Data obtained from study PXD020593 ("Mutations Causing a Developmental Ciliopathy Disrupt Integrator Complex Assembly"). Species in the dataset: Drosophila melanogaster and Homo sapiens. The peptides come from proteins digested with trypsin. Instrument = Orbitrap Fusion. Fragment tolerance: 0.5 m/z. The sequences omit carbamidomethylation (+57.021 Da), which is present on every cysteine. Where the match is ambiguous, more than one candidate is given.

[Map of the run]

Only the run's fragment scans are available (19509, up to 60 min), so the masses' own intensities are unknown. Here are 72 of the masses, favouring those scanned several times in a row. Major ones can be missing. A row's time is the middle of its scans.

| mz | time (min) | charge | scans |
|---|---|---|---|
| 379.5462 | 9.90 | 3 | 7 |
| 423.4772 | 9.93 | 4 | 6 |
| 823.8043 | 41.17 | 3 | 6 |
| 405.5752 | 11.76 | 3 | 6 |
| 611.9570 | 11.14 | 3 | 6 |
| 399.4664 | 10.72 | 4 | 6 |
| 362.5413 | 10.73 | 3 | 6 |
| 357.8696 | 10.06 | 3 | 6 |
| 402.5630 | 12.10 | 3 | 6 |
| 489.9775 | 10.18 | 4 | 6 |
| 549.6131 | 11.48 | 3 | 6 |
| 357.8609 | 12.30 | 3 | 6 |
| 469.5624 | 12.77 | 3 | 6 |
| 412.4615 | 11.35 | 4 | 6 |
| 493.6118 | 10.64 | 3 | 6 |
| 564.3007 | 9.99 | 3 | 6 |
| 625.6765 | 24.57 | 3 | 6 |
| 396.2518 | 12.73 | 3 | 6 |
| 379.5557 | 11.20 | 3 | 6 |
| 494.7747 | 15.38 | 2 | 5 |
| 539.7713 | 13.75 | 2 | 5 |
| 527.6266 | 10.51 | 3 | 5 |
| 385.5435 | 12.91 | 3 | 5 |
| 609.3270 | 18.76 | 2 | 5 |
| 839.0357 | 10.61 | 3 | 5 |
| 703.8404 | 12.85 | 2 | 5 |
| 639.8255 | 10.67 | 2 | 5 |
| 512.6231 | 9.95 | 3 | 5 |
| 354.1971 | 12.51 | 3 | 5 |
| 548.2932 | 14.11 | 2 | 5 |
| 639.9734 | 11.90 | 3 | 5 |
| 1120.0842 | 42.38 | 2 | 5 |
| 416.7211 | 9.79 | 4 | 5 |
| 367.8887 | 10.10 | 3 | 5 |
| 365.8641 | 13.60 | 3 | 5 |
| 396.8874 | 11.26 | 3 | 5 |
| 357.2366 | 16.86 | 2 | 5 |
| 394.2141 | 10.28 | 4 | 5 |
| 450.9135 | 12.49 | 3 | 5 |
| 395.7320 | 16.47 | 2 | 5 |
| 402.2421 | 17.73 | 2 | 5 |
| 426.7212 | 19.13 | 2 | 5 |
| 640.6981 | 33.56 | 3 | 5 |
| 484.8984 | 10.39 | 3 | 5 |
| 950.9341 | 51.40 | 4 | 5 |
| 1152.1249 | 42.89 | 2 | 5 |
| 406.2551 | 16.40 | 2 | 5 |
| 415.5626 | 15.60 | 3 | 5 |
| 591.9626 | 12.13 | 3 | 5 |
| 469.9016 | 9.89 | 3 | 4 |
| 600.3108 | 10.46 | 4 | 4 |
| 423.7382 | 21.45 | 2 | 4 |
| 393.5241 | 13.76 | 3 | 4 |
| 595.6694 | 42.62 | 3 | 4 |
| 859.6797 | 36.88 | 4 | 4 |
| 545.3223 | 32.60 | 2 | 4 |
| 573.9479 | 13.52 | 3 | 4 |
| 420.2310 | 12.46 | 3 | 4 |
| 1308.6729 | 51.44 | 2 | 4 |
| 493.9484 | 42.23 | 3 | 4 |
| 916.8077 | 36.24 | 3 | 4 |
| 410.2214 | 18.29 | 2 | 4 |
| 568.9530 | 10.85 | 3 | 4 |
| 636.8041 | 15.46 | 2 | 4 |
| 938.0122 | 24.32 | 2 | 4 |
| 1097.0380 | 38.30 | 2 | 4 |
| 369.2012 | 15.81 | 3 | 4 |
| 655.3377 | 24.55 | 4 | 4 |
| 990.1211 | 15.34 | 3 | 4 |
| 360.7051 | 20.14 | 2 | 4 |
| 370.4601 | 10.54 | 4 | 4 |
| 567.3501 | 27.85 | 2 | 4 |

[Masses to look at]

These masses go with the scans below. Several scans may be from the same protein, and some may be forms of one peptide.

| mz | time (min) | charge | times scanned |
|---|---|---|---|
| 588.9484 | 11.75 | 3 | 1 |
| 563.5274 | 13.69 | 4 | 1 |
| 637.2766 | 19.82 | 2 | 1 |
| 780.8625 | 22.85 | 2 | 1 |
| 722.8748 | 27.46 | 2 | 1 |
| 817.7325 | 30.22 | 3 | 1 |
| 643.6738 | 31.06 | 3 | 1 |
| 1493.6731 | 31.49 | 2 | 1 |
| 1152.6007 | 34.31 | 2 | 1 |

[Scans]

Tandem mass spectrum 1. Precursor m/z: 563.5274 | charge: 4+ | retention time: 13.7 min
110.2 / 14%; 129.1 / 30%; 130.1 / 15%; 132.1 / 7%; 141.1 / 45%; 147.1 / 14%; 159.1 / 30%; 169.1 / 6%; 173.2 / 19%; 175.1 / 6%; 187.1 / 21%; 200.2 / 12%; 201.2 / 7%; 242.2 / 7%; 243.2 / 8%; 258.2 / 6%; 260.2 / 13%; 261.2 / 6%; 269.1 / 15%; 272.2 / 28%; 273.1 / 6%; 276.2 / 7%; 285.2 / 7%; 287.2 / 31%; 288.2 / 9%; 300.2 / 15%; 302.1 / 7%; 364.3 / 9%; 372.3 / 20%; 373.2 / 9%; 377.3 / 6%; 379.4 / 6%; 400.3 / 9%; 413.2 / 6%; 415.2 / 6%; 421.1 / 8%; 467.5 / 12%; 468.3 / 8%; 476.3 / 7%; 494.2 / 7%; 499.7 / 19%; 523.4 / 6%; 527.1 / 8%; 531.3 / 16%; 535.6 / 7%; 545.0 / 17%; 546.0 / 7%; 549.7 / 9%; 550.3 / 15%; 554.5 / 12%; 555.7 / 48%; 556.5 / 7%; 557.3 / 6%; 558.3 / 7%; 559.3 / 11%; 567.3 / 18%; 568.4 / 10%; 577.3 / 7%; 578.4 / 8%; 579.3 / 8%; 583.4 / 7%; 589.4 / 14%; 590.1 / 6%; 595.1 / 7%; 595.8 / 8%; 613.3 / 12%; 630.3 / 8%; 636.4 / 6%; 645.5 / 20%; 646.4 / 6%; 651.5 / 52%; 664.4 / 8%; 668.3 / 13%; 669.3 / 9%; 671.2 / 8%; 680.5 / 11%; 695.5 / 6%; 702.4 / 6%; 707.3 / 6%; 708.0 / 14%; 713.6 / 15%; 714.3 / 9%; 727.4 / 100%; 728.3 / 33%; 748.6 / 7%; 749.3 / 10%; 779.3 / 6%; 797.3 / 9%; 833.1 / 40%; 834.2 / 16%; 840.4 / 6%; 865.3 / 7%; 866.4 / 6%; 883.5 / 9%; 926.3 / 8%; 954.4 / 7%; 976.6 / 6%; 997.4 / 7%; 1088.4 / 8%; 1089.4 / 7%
Annotation: 147.1 (y1 +K), 276.2 (y2 +E), 413.2 (y3 +H), 567.3 (y5 +PG), 668.3 (y6 +T), 797.3 (y7 +E), 1088.4 (y10 +PGH), 545.0 (y10++), 680.5 (y13++ +AVT), 749.3 (y14++ +H), 833.1 (y16++ +PA), 555.7 (y16+++), 883.5 (y17++ +T), 589.4 (y17+++), 613.3 (y18+++ +A), 976.6 (y19++ +D), 651.5 (y19+++), 713.6 (y20+++ +W), 300.2 (b2 +IW), 415.2 (b3 +D), 129.1 (y1-H2O), 258.2 (y2-H2O), 272.2 (a2), 727.4 (a7 or b14++), 110.2 (H immonium), 159.1 (W immonium)
Top candidate: IWDATPAHAVTPGHETPGHEK
Confidence: confident, 99%
Also possible: -
Protein: Splicing factor 3B subunit 1 (Sf3b1, Q9VPR5, Drosophila melanogaster)

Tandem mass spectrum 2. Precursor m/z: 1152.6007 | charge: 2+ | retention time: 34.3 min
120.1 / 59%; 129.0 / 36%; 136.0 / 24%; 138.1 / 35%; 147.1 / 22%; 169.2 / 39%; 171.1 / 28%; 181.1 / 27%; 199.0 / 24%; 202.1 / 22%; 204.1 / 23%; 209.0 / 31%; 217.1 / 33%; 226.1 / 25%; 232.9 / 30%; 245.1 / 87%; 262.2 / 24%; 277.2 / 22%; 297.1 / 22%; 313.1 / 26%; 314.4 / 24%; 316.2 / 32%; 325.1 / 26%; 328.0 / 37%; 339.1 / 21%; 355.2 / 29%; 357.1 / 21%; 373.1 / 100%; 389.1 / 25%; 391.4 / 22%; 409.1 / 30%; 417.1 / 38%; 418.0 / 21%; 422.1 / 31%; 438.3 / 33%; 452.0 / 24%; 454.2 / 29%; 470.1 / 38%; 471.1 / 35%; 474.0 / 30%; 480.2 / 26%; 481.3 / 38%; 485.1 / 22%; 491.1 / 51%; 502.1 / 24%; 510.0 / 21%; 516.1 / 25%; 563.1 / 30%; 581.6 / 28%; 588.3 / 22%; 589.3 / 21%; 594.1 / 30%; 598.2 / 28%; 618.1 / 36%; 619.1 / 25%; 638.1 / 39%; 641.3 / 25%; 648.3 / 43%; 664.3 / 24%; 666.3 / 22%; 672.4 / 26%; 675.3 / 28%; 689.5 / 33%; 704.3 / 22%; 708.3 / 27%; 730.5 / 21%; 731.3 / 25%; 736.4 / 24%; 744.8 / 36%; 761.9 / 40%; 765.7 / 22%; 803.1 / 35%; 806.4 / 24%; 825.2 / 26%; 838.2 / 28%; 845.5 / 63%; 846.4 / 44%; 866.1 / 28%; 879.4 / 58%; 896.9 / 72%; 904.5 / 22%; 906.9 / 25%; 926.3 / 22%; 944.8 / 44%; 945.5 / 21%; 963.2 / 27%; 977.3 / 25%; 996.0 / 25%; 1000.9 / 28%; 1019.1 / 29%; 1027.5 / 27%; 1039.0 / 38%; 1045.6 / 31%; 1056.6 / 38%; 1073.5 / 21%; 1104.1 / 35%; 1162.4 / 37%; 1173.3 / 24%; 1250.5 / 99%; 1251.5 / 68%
Annotation: 147.1 (y1 +K), 262.2 (y2 +D), 731.3 (y6), 1250.5 (y11), 845.5 (y16++), 245.1 (b2 +LM), 316.2 (b3 +A), 417.1 (b4 +T), 825.2 (b8), 129.0 (y1-H2O), 217.1 (a2), 389.1 (a4), 120.1 (F immonium), 1251.5 (y11 iso1)
Top candidate: LMATPTPIAGTPAGFFIQVEDK
Confidence: confident, 99%
Also possible: -
Protein: Splicing factor 3B subunit 1 (Sf3b1, Q9VPR5, Drosophila melanogaster)

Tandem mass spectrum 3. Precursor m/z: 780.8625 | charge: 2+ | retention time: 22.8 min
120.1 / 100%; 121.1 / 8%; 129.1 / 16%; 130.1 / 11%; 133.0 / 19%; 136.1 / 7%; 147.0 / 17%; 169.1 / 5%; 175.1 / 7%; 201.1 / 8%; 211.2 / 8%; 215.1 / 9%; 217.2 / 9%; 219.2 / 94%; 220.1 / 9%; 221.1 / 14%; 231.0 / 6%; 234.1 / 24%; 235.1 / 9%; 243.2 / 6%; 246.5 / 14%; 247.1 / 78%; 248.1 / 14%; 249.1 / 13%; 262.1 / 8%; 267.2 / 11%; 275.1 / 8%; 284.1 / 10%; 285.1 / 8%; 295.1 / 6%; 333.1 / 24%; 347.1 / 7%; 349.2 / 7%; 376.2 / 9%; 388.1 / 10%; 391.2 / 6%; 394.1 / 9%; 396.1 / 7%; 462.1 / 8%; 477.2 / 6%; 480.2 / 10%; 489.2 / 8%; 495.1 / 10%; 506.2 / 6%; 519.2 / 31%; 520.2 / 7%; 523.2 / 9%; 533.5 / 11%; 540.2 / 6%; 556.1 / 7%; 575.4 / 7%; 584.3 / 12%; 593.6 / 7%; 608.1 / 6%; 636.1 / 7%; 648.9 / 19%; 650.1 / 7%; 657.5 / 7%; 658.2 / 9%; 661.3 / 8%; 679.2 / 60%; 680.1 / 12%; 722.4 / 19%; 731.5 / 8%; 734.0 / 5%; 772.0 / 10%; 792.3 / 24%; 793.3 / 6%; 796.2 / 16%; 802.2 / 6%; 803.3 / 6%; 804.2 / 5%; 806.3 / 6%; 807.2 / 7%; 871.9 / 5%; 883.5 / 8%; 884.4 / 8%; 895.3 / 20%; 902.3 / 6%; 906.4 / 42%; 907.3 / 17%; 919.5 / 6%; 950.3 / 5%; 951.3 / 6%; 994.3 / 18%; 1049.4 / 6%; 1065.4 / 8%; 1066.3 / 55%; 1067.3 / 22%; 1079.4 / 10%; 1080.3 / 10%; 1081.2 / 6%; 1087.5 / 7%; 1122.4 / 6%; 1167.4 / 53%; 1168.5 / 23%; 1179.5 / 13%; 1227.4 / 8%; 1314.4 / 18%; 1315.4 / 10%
Annotation: 147.0 (y1 +K), 333.1 (y3 +SV), 462.1 (y4 +E), 519.2 (y5 +G), 679.2 (y6 +C), 792.3 (y7 +I), 906.4 (y8 +N), 1066.3 (y9 +C), 1167.4 (y10 +T), 584.3 (y10++), 1314.4 (y11 +F), 731.5 (y12++ +F), 247.1 (b2 +VF), 394.1 (b3 +F), 495.1 (b4 +T), 129.1 (y1-H2O), 661.3 (y6-H2O), 1049.4 (y9-NH3), 376.2 (b3-H2O), 477.2 (b4-H2O), 219.2 (a2), 772.0 (precursor-H2O++), 120.1 (F immonium), 520.2 (y5 iso1), 680.1 (y6 iso1), 793.3 (y7 iso1), 907.3 (y8 iso1), 1067.3 (y9 iso1), 1168.5 (y10 iso1)
Top candidate: VFFTCNICGESVK
Confidence: confident, 99%
Also possible: -
Protein: CG12909 protein (CG12909, A0AP71, Drosophila melanogaster)

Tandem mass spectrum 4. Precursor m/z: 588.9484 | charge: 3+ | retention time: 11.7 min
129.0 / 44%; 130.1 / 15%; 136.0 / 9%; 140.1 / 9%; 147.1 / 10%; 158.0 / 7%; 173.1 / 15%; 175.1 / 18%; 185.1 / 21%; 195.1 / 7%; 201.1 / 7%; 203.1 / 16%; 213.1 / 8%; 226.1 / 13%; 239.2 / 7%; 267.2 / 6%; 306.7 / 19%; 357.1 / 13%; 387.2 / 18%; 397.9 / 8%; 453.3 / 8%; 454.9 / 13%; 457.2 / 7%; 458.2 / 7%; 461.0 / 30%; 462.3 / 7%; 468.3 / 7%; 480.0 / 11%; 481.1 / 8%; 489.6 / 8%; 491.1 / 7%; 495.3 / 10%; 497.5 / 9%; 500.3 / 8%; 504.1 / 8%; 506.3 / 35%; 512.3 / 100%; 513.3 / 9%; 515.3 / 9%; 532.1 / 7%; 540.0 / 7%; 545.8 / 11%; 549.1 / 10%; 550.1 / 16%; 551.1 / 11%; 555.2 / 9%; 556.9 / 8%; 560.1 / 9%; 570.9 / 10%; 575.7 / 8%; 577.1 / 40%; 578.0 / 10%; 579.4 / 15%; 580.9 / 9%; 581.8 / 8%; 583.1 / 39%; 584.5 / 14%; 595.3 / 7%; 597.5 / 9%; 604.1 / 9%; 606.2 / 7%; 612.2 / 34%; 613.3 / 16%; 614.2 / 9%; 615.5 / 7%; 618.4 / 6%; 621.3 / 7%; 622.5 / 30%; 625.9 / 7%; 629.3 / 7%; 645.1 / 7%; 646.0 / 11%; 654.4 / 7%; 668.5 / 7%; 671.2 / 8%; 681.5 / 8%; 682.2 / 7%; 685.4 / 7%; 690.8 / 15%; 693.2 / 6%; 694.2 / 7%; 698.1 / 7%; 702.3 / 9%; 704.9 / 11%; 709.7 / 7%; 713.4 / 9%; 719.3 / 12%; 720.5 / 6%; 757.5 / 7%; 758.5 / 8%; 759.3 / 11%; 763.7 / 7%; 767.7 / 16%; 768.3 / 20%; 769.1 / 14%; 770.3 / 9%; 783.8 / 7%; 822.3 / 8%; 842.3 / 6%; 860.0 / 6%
Annotation: 175.1 (y1 +R), 387.2 (y3 +PD), 515.3 (y4 +K), 612.2 (y5 +P), 713.4 (y6 +T), 842.3 (y7 +E), 457.2 (y8++ +A), 622.5 (y11++ +SGW), 690.8 (y12++ +H), 719.3 (y13++ +G), 512.3 (y14+++ +P), 577.1 (b11++), 625.9 (b12++ +P), 213.1 (b2-H2O), 203.1 (a2), 357.1 (y6++ or a4), 583.1 (precursor-H2O+++), 613.3 (y5 iso1)
Top candidate: ETPGHSGWAETPKPDR
Confidence: confident, 99%
Also possible: -
Protein: Splicing factor 3B subunit 1 (Sf3b1, Q9VPR5, Drosophila melanogaster)

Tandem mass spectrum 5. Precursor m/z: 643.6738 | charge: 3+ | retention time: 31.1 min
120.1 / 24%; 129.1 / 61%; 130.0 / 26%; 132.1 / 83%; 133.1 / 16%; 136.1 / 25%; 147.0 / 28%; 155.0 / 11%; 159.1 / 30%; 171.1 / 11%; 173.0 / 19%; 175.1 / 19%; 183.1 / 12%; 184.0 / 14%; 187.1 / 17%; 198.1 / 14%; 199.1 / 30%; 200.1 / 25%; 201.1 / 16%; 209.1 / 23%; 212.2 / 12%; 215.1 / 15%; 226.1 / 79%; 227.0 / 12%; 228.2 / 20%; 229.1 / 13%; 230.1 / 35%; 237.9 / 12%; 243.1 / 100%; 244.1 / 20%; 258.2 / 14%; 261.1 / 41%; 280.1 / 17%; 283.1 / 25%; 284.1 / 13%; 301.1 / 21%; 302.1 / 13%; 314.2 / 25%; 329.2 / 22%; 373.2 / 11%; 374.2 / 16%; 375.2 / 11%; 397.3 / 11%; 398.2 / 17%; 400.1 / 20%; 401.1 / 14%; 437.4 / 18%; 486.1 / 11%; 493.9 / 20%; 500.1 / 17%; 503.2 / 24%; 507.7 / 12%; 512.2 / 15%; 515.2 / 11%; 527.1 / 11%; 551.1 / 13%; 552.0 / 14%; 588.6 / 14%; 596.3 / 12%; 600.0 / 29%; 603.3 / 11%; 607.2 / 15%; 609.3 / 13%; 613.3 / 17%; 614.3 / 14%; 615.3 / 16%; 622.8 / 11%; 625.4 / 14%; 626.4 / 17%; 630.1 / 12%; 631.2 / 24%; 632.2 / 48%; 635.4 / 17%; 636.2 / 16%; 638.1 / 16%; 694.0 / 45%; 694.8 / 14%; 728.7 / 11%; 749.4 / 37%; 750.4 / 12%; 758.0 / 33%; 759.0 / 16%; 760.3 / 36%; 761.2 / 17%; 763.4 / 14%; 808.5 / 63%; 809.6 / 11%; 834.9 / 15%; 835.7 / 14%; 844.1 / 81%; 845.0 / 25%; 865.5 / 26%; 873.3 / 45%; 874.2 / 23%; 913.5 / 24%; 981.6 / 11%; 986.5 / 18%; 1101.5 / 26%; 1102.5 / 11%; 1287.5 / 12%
Annotation: 147.0 (y1 +K), 261.1 (y2 +N), 374.2 (y3 +L), 503.2 (y4 +E), 631.2 (y5 +K), 760.3 (y6 +E), 873.3 (y7 +L), 437.4 (y7++), 986.5 (y8 +I), 493.9 (y8++), 1101.5 (y9 +D), 694.0 (y11++ +VW), 758.0 (y12++ +Q), 808.5 (y13++ +T), 844.1 (y14++ +A), 243.1 (b2 +NQ), 314.2 (b3 +A), 129.1 (y1-H2O), 613.3 (y5-H2O), 215.1 (a2), 515.2 (a5), 834.9 (b14++ or y14-H2O++), 159.1 (W immonium), 761.2 (y6 iso1), 874.2 (y7 iso1), 1102.5 (y9 iso1)
Top candidate: NQATQVWDILEKELNK
Confidence: confident, 99%
Also possible: -
Protein: CG12909 protein (CG12909, A0AP71, Drosophila melanogaster)

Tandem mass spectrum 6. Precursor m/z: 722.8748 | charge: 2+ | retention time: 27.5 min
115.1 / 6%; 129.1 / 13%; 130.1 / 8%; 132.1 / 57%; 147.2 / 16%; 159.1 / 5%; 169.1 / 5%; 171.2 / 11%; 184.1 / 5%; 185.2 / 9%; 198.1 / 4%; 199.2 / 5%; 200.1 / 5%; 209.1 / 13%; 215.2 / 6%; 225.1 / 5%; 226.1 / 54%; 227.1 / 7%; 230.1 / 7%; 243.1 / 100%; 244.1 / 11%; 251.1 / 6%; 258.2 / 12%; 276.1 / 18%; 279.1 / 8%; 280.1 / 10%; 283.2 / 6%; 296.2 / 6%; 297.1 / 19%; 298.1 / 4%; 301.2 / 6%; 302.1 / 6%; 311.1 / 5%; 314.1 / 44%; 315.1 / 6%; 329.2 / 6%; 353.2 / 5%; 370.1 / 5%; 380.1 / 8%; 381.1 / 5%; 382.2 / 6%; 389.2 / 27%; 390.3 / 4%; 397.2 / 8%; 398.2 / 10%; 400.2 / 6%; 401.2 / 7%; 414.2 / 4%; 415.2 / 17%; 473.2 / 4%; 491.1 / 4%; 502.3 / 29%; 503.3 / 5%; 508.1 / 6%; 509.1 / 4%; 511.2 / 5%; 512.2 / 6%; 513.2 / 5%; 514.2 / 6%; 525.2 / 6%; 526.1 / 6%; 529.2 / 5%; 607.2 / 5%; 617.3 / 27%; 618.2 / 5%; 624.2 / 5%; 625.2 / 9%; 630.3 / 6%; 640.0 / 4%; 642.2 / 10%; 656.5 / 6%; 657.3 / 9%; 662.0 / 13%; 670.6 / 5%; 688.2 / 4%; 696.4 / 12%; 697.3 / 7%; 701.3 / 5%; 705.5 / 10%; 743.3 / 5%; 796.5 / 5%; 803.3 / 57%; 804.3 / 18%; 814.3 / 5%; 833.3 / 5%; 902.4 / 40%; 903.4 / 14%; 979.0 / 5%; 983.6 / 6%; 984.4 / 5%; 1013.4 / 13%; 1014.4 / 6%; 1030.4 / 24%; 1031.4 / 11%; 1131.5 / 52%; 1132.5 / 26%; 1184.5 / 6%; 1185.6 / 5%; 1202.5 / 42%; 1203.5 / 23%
Compared with scan 5, the neutral mass is about 484.26 Da lighter. Recurring here: scan 5's b2, b3 and y1. Moved by the same mass: scan 5's y6 to 276.1 (y2 here), y7 to 389.2 (y3 here), y8 to 502.3 (y4 here), y9 to 617.3 (y5 here).
Annotation: 147.2 (y1 +K), 276.1 (y2 +E), 389.2 (y3 +L), 502.3 (y4 +I), 617.3 (y5 +D), 803.3 (y6 +W), 902.4 (y7 +V), 1030.4 (y8 +Q), 1131.5 (y9 +T), 1202.5 (y10 +A), 243.1 (b2 +NQ), 314.1 (b3 +A), 415.2 (b4 +T), 642.2 (b6 +QV), 129.1 (y1-H2O), 258.2 (y2-H2O), 1013.4 (y8-NH3), 225.1 (b2-H2O), 226.1 (b2-NH3), 296.2 (b3-H2O), 297.1 (b3-NH3), 397.2 (b4-H2O), 398.2 (b4-NH3), 525.2 (b5-H2O), 526.1 (b5-NH3), 624.2 (b6-H2O), 625.2 (b6-NH3), 215.2 (a2), 159.1 (W immonium), 390.3 (y3 iso1), 503.3 (y4 iso1), 618.2 (y5 iso1), 804.3 (y6 iso1), 903.4 (y7 iso1), 1014.4 (y8-NH3 iso1), 1031.4 (y8 iso1), 1132.5 (y9 iso1), 1203.5 (y10 iso1)
Top candidate: NQATQVWDILEK
Confidence: confident, 99%
Also possible: -
Protein: CG12909 protein (CG12909, A0AP71, Drosophila melanogaster)

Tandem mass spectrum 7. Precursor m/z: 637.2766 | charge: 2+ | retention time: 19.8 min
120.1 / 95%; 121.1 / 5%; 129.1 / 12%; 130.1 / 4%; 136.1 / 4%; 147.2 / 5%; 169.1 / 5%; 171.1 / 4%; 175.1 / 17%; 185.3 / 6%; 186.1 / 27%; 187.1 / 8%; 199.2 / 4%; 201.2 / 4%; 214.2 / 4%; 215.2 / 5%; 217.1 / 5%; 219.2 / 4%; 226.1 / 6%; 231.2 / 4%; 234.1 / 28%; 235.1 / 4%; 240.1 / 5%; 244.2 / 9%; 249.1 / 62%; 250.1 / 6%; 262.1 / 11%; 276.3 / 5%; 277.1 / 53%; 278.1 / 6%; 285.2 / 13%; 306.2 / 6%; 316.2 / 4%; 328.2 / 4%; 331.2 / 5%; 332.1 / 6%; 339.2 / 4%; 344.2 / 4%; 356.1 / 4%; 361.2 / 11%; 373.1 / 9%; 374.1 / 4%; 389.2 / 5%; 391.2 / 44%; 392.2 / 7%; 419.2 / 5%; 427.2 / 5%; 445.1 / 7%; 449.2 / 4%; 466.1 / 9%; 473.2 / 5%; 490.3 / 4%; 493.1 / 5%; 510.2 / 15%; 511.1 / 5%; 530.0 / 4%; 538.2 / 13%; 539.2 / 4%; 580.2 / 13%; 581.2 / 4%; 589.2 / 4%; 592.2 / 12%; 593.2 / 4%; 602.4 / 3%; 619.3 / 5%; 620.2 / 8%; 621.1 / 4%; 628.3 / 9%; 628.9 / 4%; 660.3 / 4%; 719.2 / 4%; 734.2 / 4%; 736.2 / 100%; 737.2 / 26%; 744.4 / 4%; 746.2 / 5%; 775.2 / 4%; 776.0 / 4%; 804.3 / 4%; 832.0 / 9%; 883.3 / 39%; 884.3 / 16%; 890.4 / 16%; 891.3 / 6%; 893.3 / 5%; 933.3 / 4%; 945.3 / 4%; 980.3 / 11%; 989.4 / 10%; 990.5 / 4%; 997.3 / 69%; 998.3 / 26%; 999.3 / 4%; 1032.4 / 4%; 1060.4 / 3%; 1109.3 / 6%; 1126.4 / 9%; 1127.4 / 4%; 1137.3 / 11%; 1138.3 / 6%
Annotation: 175.1 (y1 +R), 306.2 (y2 +M), 466.1 (y3 +C), 580.2 (y4 +N), 736.2 (y6 +VG), 883.3 (y7 +F), 997.3 (y8 +N), 1126.4 (y9 +E), 277.1 (b2 +FE), 391.2 (b3 +N), 538.2 (b4 +F), 449.2 (y3-NH3), 980.3 (y8-NH3), 373.1 (b3-H2O), 249.1 (a2), 510.2 (a4), 620.2 (b5-NH3 or y5-NH3), 628.3 (precursor-H2O++), 392.2 (b3 iso1), 539.2 (b4 iso1), 581.2 (y4 iso1), 737.2 (y6 iso1), 884.3 (y7 iso1), 998.3 (y8 iso1), 1127.4 (y9 iso1)
Top candidate: FENFVGNCMR
Confidence: confident, 99%
Also possible: -
Protein: CG12909 protein (CG12909, A0AP71, Drosophila melanogaster)

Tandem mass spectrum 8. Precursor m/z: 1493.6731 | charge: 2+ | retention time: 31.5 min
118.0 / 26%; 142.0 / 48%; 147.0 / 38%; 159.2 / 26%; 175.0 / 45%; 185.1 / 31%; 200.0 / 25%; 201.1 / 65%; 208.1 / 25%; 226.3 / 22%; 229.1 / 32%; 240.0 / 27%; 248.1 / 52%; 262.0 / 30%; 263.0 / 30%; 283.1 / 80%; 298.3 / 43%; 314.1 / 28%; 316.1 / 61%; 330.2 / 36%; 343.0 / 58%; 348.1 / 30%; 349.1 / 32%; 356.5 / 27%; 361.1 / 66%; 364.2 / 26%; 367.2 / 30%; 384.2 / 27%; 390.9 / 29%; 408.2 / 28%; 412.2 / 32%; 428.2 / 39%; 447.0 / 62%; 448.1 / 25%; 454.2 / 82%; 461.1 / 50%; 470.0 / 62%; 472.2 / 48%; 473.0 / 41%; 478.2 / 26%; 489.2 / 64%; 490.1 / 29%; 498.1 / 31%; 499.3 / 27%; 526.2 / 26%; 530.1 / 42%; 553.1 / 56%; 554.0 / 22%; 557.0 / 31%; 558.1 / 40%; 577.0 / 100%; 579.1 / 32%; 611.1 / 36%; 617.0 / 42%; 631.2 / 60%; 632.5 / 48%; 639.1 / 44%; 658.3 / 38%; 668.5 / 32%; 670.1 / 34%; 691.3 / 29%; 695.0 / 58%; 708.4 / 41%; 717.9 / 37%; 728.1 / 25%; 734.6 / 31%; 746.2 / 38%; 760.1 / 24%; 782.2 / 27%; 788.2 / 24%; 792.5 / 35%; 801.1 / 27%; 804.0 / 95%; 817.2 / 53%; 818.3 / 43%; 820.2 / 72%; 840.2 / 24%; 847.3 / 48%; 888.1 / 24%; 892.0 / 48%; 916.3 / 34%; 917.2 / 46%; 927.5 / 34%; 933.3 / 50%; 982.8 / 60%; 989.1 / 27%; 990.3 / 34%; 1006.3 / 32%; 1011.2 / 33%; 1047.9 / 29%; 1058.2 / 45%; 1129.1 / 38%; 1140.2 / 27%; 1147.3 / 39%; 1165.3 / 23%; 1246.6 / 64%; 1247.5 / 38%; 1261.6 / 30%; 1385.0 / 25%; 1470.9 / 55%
Annotation: 147.0 (y1 +K), 248.1 (y2 +T), 361.1 (y3 +L), 489.2 (y4 +Q), 631.2 (y6 +AA), 229.1 (b2 +VE), 330.2 (b3 +T), 746.2 (b7), 817.2 (b8 +A), 728.1 (b7-H2O), 201.1 (a2)
Top candidate: VETTEDAAAEETSNGVTSDFDWAAQLTK
Confidence: probable, 90%
Also possible: -
Protein: CG12909 protein (CG12909, A0AP71, Drosophila melanogaster)

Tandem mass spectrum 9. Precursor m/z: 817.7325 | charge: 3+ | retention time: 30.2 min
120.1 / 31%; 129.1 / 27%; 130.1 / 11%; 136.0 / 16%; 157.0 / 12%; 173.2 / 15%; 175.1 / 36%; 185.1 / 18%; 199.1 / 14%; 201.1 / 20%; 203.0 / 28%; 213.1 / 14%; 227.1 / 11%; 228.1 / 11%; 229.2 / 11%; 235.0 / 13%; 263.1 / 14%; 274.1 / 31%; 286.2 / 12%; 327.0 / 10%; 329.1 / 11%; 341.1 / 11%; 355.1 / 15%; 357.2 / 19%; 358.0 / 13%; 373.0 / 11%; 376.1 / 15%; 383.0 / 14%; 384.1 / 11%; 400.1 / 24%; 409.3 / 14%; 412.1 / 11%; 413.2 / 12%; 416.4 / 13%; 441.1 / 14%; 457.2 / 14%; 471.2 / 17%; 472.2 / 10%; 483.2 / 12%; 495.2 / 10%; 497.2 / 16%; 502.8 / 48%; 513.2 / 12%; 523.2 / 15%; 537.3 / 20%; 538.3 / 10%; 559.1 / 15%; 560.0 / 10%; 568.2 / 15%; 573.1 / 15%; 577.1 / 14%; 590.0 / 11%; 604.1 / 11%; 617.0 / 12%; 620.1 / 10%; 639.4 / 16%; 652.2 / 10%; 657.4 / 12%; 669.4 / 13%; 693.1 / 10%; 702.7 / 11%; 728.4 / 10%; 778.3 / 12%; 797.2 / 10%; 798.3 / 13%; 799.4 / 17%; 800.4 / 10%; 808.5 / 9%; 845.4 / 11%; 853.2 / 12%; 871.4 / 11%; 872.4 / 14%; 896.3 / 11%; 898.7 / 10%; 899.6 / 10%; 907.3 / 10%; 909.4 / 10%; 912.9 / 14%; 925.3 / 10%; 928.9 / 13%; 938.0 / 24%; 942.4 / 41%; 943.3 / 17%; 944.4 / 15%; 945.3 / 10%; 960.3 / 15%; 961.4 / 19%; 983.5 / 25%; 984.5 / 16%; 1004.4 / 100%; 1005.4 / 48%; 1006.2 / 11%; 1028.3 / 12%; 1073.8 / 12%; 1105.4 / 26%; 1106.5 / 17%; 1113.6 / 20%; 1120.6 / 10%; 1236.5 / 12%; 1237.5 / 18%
Annotation: 175.1 (y1 +R), 409.3 (y3 +AY), 1004.4 (y8), 502.8 (y8++), 1236.5 (y10 +MT), 938.0 (y18++), 203.0 (b2 +AM), 274.1 (b3 +A), 577.1 (b6 +MAT), 157.0 (y1-H2O), 871.4 (b10-H2O), 942.4 (b11-H2O), 537.3 (y4 or b12++), 136.0 (Y immonium), 943.3 (b11-H2O iso1), 1005.4 (y8 iso1)
Top candidate: AMAMATPSAGALAAMTPEQLQAYR
Confidence: confident, 99%
Also possible: -
Protein: Splicing factor 3B subunit 1 (Sf3b1, Q9VPR5, Drosophila melanogaster)

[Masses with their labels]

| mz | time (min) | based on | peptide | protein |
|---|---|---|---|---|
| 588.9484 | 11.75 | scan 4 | ETPGHSGWAETPKPDR | Sf3b1 |
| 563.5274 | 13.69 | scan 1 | IWDATPAHAVTPGHETPGHEK | Sf3b1 |
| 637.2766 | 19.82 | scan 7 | FENFVGNCMR | CG12909 protein (A0AP71) |
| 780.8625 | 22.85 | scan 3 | VFFTCNICGESVK | CG12909 protein (A0AP71) |
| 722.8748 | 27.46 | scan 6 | NQATQVWDILEK | CG12909 protein (A0AP71) |
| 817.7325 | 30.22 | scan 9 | AMAMATPSAGALAAMTPEQLQAYR | Sf3b1 |
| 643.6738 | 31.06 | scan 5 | NQATQVWDILEKELNK | CG12909 protein (A0AP71) |
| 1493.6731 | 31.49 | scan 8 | VETTEDAAAEETSNGVTSDFDWAAQLTK | CG12909 protein (A0AP71) |
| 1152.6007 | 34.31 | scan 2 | LMATPTPIAGTPAGFFIQVEDK | Sf3b1 |

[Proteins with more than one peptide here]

- Scans 1, 2, 4 and 9: 4 peptides of Splicing factor 3B subunit 1 (Sf3b1, Q9VPR5, Drosophila melanogaster). These scans cover residues 270-290, 306-321, 398-421 and 465-486 of its 1340 residues.
- Scans 3, 5, 6, 7 and 8: 5 peptides of CG12909 protein (CG12909, A0AP71, Drosophila melanogaster). These scans cover residues 2-14, 122-131, 135-150 and 190-217 of its 281 residues.